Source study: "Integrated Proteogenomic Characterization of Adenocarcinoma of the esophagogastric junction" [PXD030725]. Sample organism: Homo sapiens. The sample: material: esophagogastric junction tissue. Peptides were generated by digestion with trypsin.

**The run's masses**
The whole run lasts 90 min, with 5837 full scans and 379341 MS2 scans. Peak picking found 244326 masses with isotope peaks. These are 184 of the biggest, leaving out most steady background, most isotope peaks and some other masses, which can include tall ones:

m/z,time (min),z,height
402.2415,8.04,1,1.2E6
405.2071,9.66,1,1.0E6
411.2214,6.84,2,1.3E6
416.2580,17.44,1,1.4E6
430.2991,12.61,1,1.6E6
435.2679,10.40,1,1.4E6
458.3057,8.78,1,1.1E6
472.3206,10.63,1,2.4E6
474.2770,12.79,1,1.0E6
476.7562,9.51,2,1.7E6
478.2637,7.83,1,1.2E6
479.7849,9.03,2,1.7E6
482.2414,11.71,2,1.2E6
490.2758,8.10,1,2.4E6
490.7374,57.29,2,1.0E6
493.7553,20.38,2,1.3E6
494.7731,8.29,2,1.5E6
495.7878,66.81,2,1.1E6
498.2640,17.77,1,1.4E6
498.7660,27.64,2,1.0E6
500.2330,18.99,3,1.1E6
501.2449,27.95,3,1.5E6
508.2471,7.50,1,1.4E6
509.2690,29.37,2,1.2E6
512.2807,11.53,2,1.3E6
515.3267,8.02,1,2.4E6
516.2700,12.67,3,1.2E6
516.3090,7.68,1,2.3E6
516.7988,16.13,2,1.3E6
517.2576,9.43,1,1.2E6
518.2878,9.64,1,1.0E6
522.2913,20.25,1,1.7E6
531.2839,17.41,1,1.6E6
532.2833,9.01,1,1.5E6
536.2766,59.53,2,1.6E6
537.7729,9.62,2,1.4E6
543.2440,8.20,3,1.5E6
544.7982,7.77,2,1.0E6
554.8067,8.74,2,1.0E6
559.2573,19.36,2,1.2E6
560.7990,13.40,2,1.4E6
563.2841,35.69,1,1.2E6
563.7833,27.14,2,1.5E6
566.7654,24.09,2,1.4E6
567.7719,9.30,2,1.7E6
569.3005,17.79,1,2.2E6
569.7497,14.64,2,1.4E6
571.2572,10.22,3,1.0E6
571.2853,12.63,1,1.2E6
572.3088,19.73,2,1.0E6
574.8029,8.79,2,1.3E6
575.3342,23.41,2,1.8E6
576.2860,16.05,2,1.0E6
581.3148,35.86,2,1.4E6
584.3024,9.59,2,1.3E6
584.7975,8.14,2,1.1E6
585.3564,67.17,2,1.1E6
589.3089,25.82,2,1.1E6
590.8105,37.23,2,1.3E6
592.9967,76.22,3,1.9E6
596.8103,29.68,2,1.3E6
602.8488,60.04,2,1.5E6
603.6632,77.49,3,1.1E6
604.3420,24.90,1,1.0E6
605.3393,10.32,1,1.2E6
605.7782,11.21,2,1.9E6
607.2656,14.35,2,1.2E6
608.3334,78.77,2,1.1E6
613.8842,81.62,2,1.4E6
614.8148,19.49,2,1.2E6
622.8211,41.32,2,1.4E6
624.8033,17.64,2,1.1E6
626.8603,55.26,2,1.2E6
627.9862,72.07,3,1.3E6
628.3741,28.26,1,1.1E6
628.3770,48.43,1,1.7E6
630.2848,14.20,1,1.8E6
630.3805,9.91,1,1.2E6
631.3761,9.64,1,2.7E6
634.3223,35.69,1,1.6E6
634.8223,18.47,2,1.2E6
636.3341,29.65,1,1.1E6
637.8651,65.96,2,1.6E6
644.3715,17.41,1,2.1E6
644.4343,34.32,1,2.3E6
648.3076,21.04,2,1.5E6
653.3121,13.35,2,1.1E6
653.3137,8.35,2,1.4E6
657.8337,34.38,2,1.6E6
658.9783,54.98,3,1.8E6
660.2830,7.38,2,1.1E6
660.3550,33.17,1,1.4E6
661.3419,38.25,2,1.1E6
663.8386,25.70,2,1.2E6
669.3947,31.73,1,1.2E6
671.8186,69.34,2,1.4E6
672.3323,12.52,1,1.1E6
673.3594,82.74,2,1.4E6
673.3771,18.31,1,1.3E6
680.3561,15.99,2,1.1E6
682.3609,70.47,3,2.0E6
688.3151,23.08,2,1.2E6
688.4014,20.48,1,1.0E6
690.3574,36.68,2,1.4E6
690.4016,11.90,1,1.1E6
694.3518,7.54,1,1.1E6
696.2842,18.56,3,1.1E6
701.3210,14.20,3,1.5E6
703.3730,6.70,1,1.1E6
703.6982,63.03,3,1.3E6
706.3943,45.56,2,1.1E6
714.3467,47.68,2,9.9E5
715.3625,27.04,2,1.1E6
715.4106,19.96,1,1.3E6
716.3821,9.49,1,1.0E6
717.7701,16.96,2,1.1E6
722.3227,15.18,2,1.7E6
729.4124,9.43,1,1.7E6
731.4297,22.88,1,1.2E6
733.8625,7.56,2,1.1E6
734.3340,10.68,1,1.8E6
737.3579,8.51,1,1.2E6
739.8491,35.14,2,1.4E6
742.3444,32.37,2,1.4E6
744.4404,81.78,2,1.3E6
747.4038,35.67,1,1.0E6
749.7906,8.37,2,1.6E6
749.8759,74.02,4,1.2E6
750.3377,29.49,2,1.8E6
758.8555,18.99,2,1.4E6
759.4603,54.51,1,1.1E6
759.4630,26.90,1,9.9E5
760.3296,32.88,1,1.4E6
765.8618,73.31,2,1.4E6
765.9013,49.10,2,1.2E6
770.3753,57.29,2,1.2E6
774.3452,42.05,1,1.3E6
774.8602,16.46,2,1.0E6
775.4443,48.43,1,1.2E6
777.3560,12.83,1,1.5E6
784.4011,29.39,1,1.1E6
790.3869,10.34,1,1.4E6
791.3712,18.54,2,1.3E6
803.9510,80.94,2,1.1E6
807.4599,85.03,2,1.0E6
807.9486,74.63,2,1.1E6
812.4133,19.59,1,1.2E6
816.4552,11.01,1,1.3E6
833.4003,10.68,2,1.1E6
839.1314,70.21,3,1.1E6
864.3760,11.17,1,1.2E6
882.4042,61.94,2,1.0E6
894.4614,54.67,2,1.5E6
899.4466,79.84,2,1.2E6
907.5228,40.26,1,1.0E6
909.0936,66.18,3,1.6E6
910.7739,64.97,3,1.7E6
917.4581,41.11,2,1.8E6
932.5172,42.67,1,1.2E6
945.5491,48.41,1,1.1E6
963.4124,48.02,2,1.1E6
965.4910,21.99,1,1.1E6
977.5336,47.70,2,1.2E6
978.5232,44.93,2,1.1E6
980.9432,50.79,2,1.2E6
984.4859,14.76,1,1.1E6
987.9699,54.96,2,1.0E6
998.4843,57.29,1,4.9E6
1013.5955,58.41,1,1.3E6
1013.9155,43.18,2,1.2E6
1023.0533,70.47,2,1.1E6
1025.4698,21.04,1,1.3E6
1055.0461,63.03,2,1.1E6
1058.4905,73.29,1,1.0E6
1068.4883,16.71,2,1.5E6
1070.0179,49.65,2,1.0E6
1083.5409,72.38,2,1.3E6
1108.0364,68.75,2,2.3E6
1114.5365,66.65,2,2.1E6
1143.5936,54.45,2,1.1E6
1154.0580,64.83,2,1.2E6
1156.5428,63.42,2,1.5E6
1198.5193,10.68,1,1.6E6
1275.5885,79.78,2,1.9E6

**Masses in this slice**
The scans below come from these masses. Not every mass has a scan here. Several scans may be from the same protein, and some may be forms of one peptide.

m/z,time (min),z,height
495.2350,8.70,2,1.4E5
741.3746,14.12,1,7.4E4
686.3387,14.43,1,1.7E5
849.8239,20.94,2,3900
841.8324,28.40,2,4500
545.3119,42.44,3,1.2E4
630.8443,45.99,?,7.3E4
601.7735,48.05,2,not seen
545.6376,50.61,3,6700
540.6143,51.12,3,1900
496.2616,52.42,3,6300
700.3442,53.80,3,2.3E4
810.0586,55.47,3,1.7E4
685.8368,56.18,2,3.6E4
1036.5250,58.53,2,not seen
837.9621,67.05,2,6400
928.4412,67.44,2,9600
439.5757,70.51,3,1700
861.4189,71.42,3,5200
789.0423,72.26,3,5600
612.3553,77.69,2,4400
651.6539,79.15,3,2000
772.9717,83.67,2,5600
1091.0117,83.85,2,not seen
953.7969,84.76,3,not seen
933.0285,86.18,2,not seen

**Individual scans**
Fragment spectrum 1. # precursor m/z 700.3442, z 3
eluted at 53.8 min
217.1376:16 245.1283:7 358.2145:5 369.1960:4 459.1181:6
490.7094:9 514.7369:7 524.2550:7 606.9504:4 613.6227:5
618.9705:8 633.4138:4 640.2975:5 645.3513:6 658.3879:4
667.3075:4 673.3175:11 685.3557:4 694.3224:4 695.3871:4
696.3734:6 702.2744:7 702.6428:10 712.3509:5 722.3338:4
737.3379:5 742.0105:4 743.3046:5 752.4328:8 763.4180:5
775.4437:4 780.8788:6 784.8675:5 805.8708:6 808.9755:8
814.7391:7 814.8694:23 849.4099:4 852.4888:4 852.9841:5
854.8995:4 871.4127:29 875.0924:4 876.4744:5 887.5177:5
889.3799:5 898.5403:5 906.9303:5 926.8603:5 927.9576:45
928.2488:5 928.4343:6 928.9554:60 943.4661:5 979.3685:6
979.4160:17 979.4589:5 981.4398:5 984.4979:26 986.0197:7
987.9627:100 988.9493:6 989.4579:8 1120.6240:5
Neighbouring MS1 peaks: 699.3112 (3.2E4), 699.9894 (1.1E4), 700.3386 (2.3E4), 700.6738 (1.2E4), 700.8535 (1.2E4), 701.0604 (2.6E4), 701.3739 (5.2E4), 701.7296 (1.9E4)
Peak assignments: a2 = 217.14, b2 = 245.13, b3 = 358.21, y17+++ = 618.97, internal PC(cam)EEVS = 702.27, y6 = 722.33, y15-H2O++ = 805.87, y15++ = 814.87, y16++ = 871.41, y17++ = 927.96, y8 = 979.42, y18++ = 984.50, b11 = 1120.62
Best match: MLLIGVHGPTTPC(cam)EEVSMK (very likely)

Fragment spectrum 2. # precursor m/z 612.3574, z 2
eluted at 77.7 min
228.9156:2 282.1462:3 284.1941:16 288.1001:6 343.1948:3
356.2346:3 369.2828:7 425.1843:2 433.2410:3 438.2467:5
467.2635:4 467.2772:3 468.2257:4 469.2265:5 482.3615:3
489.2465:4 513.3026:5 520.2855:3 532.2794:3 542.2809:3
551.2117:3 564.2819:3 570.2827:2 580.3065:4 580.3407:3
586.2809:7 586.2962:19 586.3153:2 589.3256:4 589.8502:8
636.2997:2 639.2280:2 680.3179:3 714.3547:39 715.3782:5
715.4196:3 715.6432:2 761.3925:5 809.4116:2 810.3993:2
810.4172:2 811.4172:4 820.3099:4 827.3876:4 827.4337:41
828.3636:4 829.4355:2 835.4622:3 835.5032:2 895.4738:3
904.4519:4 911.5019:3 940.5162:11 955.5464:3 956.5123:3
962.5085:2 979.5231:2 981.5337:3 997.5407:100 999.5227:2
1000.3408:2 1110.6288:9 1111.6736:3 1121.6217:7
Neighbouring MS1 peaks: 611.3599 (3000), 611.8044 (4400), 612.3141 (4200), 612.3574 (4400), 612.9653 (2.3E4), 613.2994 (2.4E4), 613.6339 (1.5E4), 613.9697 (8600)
Peak assignments: b3 = 284.19, internal LQT = 343.19, y3-NH3 = 468.23, y4 = 586.30, y5 = 714.35, y6-H2O = 809.41, y6-NH3 = 810.42, y6 = 827.43, y7 = 940.52, y8-H2O = 979.52, y8 = 997.54, y9 = 1110.63
Best match: ILGLLQTYFR (near certain)

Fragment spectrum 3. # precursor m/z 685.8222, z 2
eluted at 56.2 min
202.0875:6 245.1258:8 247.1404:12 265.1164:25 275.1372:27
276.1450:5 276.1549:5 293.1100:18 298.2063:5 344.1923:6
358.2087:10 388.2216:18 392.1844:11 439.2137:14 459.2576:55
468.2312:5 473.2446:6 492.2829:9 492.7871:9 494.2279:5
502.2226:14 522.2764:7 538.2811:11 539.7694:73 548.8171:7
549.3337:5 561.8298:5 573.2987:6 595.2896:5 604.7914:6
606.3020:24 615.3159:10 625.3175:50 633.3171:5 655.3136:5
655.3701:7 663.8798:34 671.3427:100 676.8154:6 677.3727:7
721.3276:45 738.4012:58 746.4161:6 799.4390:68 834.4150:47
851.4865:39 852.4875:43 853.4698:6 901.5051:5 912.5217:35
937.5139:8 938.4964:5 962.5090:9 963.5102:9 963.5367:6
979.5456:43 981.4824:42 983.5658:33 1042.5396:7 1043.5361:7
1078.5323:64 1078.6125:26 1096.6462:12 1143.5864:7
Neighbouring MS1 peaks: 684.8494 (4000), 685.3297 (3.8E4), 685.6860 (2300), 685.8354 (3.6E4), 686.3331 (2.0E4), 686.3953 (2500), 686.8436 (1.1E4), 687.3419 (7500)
Peak assignments: y2-NH3 = 245.13, a2 = 265.12, b2 = 293.11, y3-NH3 = 358.21, y9++ = 539.77, y10-H2O++ = 595.29, y5 = 606.30, parent-H2O++ = 676.82, y6 = 721.33, y7 = 834.42, y8 = 981.48, y9 = 1078.53
Best match: YEPFLDC(cam)ALSR (near certain)
Probable co-eluting peptide: EYVQLISVYEK [z=2] - y2 = 276.15, y5 = 625.32, y6 = 738.40, y7 = 851.49, y8 = 979.55, y9 = 1078.61

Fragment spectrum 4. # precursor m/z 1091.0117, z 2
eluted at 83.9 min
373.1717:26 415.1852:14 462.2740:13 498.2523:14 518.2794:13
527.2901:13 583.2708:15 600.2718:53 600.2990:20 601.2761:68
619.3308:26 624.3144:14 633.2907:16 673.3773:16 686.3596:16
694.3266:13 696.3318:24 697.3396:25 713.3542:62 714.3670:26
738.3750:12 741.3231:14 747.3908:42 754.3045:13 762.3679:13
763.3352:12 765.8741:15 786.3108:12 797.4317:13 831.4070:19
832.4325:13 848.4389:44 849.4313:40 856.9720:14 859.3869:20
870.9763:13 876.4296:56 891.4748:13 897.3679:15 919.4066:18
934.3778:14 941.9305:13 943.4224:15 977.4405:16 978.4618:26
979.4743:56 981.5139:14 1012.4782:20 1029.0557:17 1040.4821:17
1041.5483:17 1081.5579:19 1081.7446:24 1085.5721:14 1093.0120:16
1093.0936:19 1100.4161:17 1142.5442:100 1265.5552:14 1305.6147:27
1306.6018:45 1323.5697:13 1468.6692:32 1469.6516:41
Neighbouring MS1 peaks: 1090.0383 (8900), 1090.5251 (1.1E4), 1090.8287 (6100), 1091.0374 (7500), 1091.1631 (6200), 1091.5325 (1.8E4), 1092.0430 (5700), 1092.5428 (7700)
Peak assignments: y4 = 518.28, b5 = 600.27, y5 = 619.33, b6-NH3 = 696.33, b6 = 713.35, y6 = 747.39, y7-NH3 = 831.41, y7 = 848.44, b7-NH3 = 859.39, b7 = 876.43, y14++ = 941.93, y15++ = 977.44, y8 = 979.47, y9 = 1142.54, y10 = 1305.61, y11 = 1468.67
Best match: INAWDLYYYMTQTEELK (near certain)

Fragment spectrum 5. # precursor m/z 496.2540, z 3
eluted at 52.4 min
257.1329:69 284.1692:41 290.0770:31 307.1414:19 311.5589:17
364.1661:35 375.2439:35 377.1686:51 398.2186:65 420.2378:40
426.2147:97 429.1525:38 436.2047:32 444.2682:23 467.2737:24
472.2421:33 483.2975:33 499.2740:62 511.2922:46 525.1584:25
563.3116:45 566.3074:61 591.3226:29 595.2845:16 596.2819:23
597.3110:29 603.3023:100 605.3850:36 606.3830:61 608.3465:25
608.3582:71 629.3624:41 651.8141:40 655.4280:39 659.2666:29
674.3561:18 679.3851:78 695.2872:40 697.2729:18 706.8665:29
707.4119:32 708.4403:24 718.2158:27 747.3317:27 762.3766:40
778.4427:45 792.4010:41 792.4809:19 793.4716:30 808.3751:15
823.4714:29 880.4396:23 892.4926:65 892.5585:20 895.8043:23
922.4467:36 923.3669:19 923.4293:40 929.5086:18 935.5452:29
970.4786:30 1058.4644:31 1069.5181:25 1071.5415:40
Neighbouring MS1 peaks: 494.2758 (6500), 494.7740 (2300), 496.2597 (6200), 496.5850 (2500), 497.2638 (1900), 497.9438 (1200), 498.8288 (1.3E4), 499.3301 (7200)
Peak assignments: y2 = 307.14, b5 = 566.31, y9++ = 603.30, y10++ = 651.81, b6 = 679.39, y5 = 695.29, b7 = 792.48, y6 = 808.38
Best match: ALPHFILVEC(cam)C(cam)K (near certain)

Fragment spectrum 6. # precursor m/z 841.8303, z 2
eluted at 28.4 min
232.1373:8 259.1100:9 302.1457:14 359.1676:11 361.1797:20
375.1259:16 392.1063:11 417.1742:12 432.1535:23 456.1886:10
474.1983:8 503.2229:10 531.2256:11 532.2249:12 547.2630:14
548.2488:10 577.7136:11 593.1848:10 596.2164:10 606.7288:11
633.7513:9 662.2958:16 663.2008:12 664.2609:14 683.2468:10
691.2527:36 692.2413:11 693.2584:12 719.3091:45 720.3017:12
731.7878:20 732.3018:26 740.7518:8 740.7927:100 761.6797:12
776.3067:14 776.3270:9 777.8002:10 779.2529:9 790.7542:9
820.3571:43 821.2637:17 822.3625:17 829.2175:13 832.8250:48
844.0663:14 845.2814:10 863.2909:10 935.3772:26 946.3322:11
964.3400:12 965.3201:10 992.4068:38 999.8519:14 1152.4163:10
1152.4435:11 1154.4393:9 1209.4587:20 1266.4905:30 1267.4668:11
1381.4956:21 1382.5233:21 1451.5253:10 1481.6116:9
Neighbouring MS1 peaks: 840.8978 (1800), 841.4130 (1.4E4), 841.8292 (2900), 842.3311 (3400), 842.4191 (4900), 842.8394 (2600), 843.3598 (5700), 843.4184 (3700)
Peak assignments: y2 = 232.14, y3 = 361.18, b4 = 417.17, b5-H2O = 456.19, b5 = 474.20, b6 = 531.23, y4 = 547.26, y11-H2O++ = 596.22, y12++ = 633.75, y5 = 662.30, b7 = 691.25, y6 = 719.31, y14-H2O++ = 731.79, y14++ = 740.79, y15++ = 776.31, y7 = 820.36, parent-H2O++ = 832.83, b9-H2O = 845.28, b9 = 863.29, y8 = 935.38, b10-H2O = 946.33, b10 = 964.34, y9 = 992.41, y10 = 1152.44, y11 = 1209.46, y12 = 1266.49, y13 = 1381.50, b14 = 1451.53
Best match: MAVDGGC(cam)GDTGDWEGR (near certain)

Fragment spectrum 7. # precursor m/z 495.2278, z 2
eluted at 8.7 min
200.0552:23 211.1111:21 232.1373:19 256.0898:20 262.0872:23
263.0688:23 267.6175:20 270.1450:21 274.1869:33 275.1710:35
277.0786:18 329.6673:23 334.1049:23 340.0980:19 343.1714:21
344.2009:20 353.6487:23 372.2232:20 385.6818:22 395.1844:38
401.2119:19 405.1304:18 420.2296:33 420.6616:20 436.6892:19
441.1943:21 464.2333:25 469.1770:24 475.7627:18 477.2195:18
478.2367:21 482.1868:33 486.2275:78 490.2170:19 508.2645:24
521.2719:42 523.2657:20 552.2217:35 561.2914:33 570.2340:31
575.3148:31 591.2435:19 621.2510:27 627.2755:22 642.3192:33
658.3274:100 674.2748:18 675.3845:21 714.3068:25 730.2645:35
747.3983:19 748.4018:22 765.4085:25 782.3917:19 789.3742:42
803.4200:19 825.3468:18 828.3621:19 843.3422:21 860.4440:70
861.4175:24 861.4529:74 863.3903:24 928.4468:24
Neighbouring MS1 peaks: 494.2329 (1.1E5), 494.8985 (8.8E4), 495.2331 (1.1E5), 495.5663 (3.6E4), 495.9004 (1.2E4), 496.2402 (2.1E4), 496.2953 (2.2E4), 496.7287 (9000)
Peak assignments: y5++ = 329.67, y6++ = 395.18, y3 = 420.23, b4 = 469.18, parent-H2O++ = 486.23, y4 = 521.27, b5-H2O = 552.22, b5 = 570.23, y5 = 658.33, b6 = 730.26, y6 = 789.37, b7-H2O = 825.35, b7 = 843.34
Best match: EAMHTC(cam)LK (near certain)

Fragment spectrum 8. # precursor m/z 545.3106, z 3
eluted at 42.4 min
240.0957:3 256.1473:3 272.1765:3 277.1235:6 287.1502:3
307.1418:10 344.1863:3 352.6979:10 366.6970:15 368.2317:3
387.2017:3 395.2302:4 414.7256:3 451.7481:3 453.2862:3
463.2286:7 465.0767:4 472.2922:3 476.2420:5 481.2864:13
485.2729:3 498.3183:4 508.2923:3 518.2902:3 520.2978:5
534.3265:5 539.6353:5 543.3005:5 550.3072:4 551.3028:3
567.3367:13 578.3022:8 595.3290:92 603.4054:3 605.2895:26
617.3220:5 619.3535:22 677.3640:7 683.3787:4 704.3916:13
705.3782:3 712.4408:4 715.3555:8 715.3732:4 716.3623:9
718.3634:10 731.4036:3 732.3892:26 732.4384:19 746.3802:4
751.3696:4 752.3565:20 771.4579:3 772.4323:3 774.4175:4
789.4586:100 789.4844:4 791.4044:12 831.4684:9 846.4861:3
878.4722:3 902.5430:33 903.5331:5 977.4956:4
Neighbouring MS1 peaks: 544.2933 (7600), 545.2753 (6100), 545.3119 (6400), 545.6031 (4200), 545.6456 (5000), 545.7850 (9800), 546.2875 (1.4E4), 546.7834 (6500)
Peak assignments: b6++ = 366.70, y3-NH3 = 368.23, y7++ = 395.23, b7-NH3++ = 414.73, b8++ = 451.75, b4 = 481.29, b9++ = 508.29, parent-NH3+++ = 539.64, a5 = 567.34, b5-NH3 = 578.30, b5 = 595.33, y5 = 619.35, a6 = 704.39, b6-NH3 = 715.36, b6 = 732.39, y6 = 732.44, y7-NH3 = 772.43, y7 = 789.46, y8 = 902.54
Best match: RLPNNHIGISFIPR (near certain)

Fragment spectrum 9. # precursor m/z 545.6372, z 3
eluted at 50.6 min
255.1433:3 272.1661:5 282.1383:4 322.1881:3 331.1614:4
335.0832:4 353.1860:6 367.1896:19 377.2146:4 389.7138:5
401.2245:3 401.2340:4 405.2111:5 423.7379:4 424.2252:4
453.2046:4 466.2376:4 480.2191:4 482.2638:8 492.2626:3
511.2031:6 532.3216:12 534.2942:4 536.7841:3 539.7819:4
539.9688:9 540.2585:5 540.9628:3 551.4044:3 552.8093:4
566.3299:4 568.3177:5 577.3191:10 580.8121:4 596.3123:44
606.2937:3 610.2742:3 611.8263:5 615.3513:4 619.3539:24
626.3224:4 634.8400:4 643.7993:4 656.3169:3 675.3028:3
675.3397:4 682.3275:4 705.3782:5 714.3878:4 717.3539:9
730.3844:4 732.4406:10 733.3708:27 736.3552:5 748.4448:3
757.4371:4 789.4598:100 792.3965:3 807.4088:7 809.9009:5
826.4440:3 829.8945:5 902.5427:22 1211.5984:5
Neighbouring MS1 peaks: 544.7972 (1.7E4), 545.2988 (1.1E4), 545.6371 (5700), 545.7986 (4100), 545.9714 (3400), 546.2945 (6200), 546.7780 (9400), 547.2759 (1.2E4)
Against scan 8, the neutral mass is about 0.98 Da heavier. Shared peaks include scan 8's y5, y6, y7 and y8. Moved by the same mass, divided by the ion's charge: scan 8's b5 to 596.31, b6 to 733.37, b6++ to 367.19.
Peak assignments: y2-NH3 = 255.14, b6++ = 367.19, internal GISF = 405.21, internal N(deam)NHI = 480.22, y4 = 532.32, parent-NH3+++ = 539.97, y10-H2O++ = 568.32, b5 = 596.31, y5 = 619.35, y11-NH3++ = 626.32, y11++ = 634.84, a6 = 705.38, y6 = 732.44, b6 = 733.37, y7 = 789.46, y8 = 902.54
Best match: RLPN(deam)NHIGISFIPR (very likely); RLPNN(deam)HIGISFIPR (long shot)

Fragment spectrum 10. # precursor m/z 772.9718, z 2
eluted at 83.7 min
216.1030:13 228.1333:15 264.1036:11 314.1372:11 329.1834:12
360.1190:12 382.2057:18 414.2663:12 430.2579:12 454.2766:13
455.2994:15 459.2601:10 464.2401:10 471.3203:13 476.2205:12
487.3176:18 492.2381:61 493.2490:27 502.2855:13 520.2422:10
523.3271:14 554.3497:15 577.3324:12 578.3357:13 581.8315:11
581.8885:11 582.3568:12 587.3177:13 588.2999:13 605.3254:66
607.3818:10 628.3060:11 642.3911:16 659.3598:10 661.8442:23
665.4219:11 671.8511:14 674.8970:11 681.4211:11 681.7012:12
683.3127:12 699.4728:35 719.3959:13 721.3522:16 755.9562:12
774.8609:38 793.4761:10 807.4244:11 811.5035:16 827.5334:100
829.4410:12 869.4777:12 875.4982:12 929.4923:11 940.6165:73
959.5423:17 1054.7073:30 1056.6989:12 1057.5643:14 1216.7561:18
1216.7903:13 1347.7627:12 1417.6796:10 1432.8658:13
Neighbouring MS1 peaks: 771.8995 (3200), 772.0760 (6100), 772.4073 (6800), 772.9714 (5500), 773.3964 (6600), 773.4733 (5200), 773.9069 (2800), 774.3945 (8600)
Peak assignments: b3 = 329.18, y7++ = 414.27, y4 = 487.32, b4 = 492.24, a5 = 577.33, b5-H2O = 587.32, b5-NH3 = 588.30, b5 = 605.33, y6 = 699.47, y7 = 827.53, b7-NH3 = 829.44, y8 = 940.62, b8 = 959.54, y10 = 1216.76
Best match: LSQYLLQLVQVLK (likely); LSQYLIQLVQVLK (long shot)

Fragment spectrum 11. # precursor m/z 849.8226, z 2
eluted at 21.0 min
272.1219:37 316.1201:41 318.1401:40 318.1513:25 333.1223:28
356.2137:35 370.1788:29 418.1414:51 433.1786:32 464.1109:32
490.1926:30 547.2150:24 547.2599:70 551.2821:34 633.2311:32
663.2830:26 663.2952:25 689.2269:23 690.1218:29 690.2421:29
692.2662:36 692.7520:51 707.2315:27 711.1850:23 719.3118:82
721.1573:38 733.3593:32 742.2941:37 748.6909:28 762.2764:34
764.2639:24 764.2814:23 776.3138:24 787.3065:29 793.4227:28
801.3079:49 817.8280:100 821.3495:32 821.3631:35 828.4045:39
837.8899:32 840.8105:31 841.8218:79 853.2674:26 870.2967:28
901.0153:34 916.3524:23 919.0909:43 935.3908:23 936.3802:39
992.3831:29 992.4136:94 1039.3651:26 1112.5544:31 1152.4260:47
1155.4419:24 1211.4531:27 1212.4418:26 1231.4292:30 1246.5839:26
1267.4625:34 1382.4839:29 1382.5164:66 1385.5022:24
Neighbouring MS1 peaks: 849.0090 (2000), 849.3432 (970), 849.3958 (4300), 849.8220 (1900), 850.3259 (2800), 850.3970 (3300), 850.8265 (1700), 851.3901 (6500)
Relative to scan 6, the neutral mass is about 15.98 Da heavier. Recurring here: scan 6's y4, y6, y8, y9, y10 and y15++. Moved by the same mass: scan 6's b5 to 490.19, b6 to 547.22.
Peak assignments: b3 = 318.15, b4 = 433.18, b5 = 490.19, b6 = 547.22, y4 = 547.26, b7-H2O = 689.23, y6 = 719.31, b8 = 764.26, y15++ = 776.31, parent-CH4SO++ = 817.83, parent-H2O++ = 840.81, b10-CH4SO = 916.35, y8 = 935.39, y9 = 992.41, y10 = 1152.43
Best match: M(ox)AVDGGC(cam)GDTGDWEGR (near certain)

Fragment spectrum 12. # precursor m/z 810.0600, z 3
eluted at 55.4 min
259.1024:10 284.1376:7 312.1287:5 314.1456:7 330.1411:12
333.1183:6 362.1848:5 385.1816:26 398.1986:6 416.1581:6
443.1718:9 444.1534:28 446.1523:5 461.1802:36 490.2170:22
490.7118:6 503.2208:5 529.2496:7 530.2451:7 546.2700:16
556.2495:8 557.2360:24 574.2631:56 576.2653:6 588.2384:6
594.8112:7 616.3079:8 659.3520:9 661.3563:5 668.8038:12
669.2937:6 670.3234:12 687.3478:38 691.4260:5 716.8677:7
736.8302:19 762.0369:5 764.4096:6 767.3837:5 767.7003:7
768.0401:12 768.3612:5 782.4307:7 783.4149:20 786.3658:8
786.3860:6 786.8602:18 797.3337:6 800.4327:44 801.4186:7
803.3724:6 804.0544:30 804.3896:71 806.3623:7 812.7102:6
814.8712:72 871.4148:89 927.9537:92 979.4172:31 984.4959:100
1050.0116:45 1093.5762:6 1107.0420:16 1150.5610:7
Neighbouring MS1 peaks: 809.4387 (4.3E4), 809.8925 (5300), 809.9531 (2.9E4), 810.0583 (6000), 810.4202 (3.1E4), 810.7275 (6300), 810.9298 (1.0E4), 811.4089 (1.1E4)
Against scan 1, this peptide measures about 329.15 Da heavier. The peaks in common include scan 1's y8, y15++, y16++, y17++ and y18++. Moved by the same mass: that scan's b2 to 574.26 (b6 here), b3 to 687.35 (b7 here).
Peak assignments: internal GSN = 259.10, b4-H2O = 312.13, b4 = 330.14, b5-H2O = 443.17, b5-NH3 = 444.15, b5 = 461.18, y8++ = 490.22, a6 = 546.27, b6-H2O = 556.25, b6-NH3 = 557.24, b6 = 574.26, y5-NH3 = 576.27, a7 = 659.35, b7-NH3 = 670.32, b7 = 687.35, b15-NH3++ = 716.87, y13++ = 736.83, b8-H2O = 782.43, b8-NH3 = 783.41, y14++ = 786.37, b8 = 800.43, parent-H2O+++ = 804.05, parent-NH3+++ = 804.39, y15-NH3++ = 806.36, y15++ = 814.87, y16++ = 871.41, y17++ = 927.95, y8 = 979.42, y18++ = 984.50, y19++ = 1050.01, b11 = 1093.58, y20++ = 1107.04, y21++ = 1150.56
Best match: AGSNMLLIGVHGPTTPC(cam)EEVSMK (near certain)

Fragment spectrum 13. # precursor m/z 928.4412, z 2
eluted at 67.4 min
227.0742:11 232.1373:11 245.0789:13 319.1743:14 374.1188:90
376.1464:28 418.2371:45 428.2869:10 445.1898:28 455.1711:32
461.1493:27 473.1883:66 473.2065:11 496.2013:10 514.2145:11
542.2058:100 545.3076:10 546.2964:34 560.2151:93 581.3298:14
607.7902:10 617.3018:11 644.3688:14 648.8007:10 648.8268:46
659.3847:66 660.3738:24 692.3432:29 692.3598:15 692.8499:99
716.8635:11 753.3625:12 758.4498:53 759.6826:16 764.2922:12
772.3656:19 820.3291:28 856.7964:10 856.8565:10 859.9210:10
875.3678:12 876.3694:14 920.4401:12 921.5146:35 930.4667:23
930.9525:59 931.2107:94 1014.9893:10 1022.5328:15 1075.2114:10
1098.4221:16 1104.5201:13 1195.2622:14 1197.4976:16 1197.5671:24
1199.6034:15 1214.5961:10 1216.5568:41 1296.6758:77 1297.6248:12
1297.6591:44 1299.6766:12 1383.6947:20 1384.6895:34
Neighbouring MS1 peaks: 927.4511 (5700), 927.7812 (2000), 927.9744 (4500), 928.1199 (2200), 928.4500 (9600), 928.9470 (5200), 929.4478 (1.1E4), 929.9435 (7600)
Peak assignments: y2 = 232.14, b2 = 245.08, y3 = 319.17, b3 = 374.12, internal PYD = 376.15, y4 = 418.24, a4 = 445.19, b4-H2O = 455.17, b4 = 473.19, b5-H2O = 542.21, y5 = 546.30, b5 = 560.22, y11++ = 648.83, y6 = 659.38, y12++ = 692.34, y7 = 758.45, b7 = 820.33, y8 = 921.51, b9 = 1098.42, b10 = 1197.50, y10 = 1199.60, y11 = 1296.68, y12 = 1383.69, y12 isotope = 1384.69
Best match: EDEVSPYDYVLQVSGR (near certain)

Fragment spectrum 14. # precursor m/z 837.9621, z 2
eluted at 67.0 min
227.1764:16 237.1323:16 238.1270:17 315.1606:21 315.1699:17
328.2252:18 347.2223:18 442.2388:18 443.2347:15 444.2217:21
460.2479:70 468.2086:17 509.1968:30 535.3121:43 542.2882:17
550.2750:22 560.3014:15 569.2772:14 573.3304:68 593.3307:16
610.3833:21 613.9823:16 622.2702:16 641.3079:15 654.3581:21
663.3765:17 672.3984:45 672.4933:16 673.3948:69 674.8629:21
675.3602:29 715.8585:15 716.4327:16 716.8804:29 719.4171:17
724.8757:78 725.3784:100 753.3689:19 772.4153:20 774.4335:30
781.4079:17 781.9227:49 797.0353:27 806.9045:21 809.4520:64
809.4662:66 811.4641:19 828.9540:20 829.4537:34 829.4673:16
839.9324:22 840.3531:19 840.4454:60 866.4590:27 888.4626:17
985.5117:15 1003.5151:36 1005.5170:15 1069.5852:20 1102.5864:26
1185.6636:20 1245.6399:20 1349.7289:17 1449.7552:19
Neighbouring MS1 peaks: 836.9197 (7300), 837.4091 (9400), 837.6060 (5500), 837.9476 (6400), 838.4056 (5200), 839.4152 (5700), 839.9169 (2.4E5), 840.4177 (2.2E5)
Peak assignments: b2 = 227.18, y3-NH3 = 315.16, b3 = 328.23, y4-H2O = 442.24, y4 = 460.25, y9++ = 535.31, y5 = 573.33, y6 = 672.40, y12++ = 724.88, a6 = 725.38, b6 = 753.37, y13-H2O++ = 772.42, y13++ = 781.41, y7 = 809.47, parent-H2O++ = 828.95, parent-NH3++ = 829.45, b7 = 866.46, b8-H2O = 985.51, b8 = 1003.52, b9 = 1102.59
Best match: ILTYDFIHVIQQGK (near certain)

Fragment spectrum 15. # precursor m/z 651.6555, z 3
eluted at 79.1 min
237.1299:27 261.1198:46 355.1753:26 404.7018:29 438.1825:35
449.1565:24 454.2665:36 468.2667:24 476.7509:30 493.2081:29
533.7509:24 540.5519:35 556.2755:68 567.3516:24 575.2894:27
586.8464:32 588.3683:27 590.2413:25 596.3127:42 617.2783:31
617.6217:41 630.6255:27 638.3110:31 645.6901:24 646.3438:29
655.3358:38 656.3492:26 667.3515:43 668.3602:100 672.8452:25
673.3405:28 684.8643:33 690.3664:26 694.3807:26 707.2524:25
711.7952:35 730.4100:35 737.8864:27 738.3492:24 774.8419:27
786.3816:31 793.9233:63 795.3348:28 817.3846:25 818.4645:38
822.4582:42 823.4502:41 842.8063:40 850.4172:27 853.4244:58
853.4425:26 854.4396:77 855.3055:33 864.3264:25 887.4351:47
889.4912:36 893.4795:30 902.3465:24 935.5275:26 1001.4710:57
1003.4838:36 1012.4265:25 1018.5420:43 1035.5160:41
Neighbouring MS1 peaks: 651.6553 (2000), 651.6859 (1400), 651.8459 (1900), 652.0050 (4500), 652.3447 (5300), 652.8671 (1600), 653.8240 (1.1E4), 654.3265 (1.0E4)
Peak assignments: b2 = 237.13, b8++ = 476.75, internal MVFD = 493.21, y4 = 556.28, b10-H2O++ = 575.29, b5 = 596.31, y5-NH3 = 638.31, y5 = 655.34, b6 = 667.35, y6 = 786.38, y14-NH3++ = 850.42, b7 = 853.44, y7 = 887.44, y8 = 1001.47
Best match: VHYPVAWVNTMVFDFK (near certain)

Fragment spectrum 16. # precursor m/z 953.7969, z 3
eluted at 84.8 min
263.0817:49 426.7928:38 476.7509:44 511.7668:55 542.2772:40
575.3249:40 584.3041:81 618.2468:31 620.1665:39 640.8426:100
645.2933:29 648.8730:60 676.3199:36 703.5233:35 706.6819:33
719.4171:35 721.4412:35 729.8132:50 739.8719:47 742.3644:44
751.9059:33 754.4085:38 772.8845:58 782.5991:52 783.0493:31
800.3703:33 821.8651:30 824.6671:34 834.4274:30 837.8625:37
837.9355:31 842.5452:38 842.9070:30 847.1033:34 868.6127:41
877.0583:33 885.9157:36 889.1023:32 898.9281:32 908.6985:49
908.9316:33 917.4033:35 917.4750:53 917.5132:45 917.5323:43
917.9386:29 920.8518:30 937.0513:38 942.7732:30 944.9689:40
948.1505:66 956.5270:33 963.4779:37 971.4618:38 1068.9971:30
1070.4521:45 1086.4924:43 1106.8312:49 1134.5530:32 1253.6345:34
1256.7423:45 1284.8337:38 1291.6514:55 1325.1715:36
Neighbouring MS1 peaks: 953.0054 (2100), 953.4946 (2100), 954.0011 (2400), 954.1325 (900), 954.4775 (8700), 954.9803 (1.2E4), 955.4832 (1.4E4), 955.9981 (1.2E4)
Peak assignments: b8++ = 476.75, b9-NH3++ = 511.77, y4 = 575.32, b10++ = 584.30, b11++ = 640.84, b6 = 742.36, b18++ = 1086.49
Best match: EILDRDPLSQLC(cam)ENEMDLIWTLR (very likely)

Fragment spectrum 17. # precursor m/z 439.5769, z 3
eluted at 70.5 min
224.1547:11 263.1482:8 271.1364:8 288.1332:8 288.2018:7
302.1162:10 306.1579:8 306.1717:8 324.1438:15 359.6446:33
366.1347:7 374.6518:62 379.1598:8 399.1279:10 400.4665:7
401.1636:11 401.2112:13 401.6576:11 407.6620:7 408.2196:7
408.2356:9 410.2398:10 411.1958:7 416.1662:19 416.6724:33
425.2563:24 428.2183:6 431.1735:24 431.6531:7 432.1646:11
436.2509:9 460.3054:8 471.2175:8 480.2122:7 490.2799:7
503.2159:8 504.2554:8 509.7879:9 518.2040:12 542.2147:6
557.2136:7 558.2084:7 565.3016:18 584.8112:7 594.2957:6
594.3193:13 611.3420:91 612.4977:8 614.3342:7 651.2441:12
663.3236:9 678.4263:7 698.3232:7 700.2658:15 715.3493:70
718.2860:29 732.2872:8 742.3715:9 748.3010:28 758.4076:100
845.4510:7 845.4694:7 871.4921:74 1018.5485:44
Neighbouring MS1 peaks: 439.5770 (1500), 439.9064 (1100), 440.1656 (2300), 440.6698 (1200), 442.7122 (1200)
Peak assignments: y2 = 288.20, y4++ = 306.17, y3-NH3 = 408.24, y3 = 425.26, y6++ = 436.25, y7++ = 509.79, y8-NH3++ = 565.30, y4-NH3 = 594.32, y4 = 611.34, y5 = 758.41, y6 = 871.49, y7 = 1018.55
Best match: IGQFLFWHLR (near certain)

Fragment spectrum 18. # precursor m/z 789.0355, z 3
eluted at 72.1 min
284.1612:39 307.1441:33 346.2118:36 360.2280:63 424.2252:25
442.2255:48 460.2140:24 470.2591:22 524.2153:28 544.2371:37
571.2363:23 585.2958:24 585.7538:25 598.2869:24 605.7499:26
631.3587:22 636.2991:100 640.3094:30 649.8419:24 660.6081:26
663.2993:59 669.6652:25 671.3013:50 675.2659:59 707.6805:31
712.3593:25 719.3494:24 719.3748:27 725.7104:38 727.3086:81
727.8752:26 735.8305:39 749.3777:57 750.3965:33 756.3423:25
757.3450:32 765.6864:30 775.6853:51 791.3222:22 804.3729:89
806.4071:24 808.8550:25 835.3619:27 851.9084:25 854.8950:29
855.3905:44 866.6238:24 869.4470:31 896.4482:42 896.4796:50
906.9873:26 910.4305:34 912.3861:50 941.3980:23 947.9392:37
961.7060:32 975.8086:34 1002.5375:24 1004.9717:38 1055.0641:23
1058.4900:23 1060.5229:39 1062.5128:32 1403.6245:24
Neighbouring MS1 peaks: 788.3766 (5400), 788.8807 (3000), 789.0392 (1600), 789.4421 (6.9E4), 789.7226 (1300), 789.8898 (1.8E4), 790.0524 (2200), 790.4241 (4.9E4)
Peak assignments: y2 = 307.14, b10++ = 571.24, b11-H2O++ = 605.75, y5 = 636.30, b12++ = 671.30, y12-NH3++ = 719.35, b6 = 727.31, y12++ = 727.88, y6 = 749.38, b14++ = 808.86, y7 = 896.45
Best match: THPDFEPSTESLQFLLDTC(cam)K (very likely)

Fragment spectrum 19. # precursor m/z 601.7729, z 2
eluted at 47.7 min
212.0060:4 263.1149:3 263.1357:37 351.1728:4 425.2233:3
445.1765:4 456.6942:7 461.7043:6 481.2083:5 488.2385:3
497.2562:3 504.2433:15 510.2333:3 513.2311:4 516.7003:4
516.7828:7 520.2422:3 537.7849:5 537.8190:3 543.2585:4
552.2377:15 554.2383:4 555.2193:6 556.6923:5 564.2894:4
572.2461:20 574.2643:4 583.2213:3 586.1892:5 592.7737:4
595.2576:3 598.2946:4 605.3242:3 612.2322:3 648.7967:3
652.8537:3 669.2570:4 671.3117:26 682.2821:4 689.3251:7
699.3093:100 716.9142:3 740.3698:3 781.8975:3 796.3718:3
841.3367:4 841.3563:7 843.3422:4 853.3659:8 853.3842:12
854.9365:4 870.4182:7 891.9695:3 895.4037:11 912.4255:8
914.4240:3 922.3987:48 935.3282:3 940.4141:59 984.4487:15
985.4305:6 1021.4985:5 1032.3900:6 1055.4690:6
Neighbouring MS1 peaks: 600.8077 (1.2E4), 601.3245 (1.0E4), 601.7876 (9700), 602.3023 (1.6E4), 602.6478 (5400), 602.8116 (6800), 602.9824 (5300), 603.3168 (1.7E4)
Peak assignments: y2 = 263.14, b4-H2O = 445.18, b9-H2O++ = 461.70, y5 = 504.24, b10-H2O++ = 510.23, parent-H2O++ = 592.77, a6 = 671.31, b6 = 699.31, y7 = 740.37, b7 = 796.37, b8 = 853.38, a9 = 912.43, b9-H2O = 922.40, b9 = 940.41, y9 = 984.45, y10 = 1055.47
Best match: FADEHVPGSPF (near certain)

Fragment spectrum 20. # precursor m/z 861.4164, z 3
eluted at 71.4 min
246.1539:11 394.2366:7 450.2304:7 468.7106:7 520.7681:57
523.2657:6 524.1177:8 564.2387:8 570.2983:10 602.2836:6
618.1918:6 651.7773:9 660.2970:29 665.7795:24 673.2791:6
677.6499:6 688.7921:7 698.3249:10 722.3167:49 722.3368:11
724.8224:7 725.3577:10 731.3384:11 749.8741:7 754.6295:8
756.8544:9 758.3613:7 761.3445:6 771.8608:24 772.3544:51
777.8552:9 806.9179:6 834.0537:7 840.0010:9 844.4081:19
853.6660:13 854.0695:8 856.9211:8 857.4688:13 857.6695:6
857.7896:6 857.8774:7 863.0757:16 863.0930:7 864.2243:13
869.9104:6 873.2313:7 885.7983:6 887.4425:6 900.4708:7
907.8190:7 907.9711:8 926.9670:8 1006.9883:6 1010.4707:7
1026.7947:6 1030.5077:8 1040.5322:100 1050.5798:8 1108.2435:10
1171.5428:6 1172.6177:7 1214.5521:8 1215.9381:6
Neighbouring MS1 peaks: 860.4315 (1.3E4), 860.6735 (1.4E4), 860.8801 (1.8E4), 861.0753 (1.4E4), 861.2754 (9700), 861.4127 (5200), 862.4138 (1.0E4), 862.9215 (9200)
Peak assignments: y2 = 246.15, y10++ = 520.77, y11++ = 570.30, y6 = 660.30, b11++ = 665.78, b12++ = 722.32, y7 = 731.34, b13++ = 771.86, y8 = 844.41, b15++ = 869.91, y10 = 1040.53
Best match: FN(deam)DEHIPESPYLVPVIAPSDDAR (likely)

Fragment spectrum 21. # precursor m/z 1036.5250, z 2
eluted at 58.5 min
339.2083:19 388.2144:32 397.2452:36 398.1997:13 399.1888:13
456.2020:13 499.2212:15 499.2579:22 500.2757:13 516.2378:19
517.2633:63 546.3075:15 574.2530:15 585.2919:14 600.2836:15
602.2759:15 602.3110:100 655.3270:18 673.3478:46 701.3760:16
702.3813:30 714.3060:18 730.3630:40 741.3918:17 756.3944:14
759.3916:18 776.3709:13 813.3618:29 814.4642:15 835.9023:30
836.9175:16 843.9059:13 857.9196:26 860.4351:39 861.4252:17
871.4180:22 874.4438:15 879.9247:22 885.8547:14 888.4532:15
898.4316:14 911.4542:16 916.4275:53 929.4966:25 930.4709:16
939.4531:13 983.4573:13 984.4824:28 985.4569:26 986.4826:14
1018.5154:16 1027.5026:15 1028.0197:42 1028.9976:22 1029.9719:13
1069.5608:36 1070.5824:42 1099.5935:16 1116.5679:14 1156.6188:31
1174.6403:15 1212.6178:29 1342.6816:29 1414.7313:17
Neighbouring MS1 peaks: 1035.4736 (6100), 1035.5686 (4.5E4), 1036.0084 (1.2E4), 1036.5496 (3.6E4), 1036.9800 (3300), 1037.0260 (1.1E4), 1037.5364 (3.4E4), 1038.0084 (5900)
Peak assignments: y4 = 388.21, b4-H2O = 397.25, y5-H2O = 499.26, y5 = 517.26, y7 = 701.38, b7 = 730.36, y8 = 814.46, y18-NH3++ = 871.42, y18++ = 879.92, b9-H2O = 898.43, b9 = 916.43, y9 = 929.50, parent-H2O++ = 1027.50, parent-NH3++ = 1028.02, y11 = 1099.59, y12 = 1156.62, y14 = 1342.68
Best match: TIVTEDAGEGGLDLAIEGPSK (very likely)

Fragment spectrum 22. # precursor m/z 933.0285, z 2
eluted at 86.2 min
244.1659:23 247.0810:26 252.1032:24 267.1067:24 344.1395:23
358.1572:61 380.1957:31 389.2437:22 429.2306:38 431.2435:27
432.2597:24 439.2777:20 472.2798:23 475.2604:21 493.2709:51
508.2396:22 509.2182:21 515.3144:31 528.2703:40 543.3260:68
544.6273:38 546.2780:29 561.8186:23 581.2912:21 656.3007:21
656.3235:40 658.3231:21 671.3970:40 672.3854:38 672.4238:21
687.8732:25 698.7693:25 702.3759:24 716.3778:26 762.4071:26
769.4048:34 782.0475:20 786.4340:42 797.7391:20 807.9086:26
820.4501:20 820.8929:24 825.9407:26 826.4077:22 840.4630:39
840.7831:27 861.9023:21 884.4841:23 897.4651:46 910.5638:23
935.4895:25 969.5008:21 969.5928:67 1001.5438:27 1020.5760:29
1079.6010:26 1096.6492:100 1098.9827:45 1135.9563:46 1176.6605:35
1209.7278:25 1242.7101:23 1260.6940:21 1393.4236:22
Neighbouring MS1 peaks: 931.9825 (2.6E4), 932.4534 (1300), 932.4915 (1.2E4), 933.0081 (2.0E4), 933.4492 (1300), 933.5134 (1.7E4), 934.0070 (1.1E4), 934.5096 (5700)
Peak assignments: y2 = 244.17, b3 = 358.16, b5 = 528.27, y4 = 543.33, b6 = 656.32, y5 = 671.40, b7 = 769.40, b8 = 897.47, y9 = 1096.65, b11-H2O = 1176.66, y10 = 1209.73
Best match: LEDVAQLQALLQIWPK (near certain)

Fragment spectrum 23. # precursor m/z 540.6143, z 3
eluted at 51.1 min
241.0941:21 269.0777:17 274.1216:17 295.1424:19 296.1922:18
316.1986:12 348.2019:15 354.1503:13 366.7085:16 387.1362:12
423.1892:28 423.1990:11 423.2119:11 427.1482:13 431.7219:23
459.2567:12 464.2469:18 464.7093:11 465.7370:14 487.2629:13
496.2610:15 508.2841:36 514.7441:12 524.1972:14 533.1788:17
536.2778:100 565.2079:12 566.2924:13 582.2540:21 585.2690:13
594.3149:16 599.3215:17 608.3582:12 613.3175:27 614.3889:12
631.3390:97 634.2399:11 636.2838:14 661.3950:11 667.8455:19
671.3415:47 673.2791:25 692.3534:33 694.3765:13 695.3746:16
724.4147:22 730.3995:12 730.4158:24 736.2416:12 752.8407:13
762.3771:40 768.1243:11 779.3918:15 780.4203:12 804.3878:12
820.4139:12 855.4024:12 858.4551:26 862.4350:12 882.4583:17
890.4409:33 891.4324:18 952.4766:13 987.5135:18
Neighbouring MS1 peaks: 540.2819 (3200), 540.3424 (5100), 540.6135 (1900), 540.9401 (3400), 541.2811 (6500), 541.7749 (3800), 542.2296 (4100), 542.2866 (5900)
Peak assignments: internal HLP = 348.20, b4 = 423.20, a5 = 508.28, b5 = 536.28, y10++ = 599.32, y5 = 631.34, y11++ = 667.85, y6 = 730.42, b7 = 762.38, y7 = 858.46, a8 = 862.44, b8 = 890.44, y8 = 987.51
Best match: N(deam)GLHLPEQVQNEIK (very likely)

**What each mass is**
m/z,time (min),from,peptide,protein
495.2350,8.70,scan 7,EAMHTC(cam)LK,PIK3CB
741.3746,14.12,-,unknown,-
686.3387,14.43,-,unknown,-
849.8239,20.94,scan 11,M(ox)AVDGGC(cam)GDTGDWEGR,UBA3
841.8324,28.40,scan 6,MAVDGGC(cam)GDTGDWEGR,UBA3
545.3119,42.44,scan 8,RLPNNHIGISFIPR,FLNB
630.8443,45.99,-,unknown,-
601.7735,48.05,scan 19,FADEHVPGSPF,FLNB
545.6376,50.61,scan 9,RLPN(deam)NHIGISFIPR (site uncertain),FLNB
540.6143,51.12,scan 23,N(deam)GLHLPEQVQNEIK,NLN
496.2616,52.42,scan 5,ALPHFILVEC(cam)C(cam)K,PIK3CB
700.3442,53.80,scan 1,MLLIGVHGPTTPC(cam)EEVSMK,FLNB
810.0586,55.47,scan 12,AGSNMLLIGVHGPTTPC(cam)EEVSMK,FLNB
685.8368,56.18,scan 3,YEPFLDC(cam)ALSR,PIK3CB
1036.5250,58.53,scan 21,TIVTEDAGEGGLDLAIEGPSK,FLNB
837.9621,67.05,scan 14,ILTYDFIHVIQQGK,PIK3CB
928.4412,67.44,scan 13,EDEVSPYDYVLQVSGR,PIK3CB
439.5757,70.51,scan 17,IGQFLFWHLR,PIK3CB
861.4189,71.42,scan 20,FN(deam)DEHIPESPYLVPVIAPSDDAR (uncertain),"FLNB, if the peptide is right"
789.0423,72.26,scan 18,THPDFEPSTESLQFLLDTC(cam)K,UBA3
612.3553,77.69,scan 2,ILGLLQTYFR,NSMCE4A (or a close relative)
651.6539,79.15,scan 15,VHYPVAWVNTMVFDFK,PIK3CB
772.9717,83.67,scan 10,LSQYLLQLVQVLK (I or L uncertain),PIK3CB (or a close relative)
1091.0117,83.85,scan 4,INAWDLYYYMTQTEELK,NLN
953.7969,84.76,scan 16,EILDRDPLSQLC(cam)ENEMDLIWTLR,PIK3CB
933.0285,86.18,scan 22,LEDVAQLQALLQIWPK,PIK3CB

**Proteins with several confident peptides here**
- Scans 1, 8, 9, 12, 19 and 21: 5 peptides of Filamin-B (FLNB, O75369). These scans cover residues 1843-1863, 1956-1969, 2075-2085 and 2540-2562 of its 2602 residues. Scan 20 may belong here too.
- Scans 3, 5, 7, 10, 13, 14, 15, 16, 17 and 22: 10 peptides of Phosphatidylinositol 4,5-bisphosphate 3-kinase catalytic subunit beta isoform (PIK3CB, P42338). These scans cover residues 238-253, 277-288, 434-449, 540-562, 585-600, 635-658, 670-679, 740-747 and 959-972 of its 1070 residues. 1 of the peptides could also come from a close relative.
- Scans 4 and 23: 2 peptides of Neurolysin, mitochondrial (NLN, Q9BYT8). These scans cover residues 176-189 and 356-372 of its 704 residues.
- Scans 6, 11 and 18: 2 peptides of NEDD8-activating enzyme E1 catalytic subunit (UBA3, Q8TBC4). These scans cover residues 22-37 and 52-71 of its 463 residues.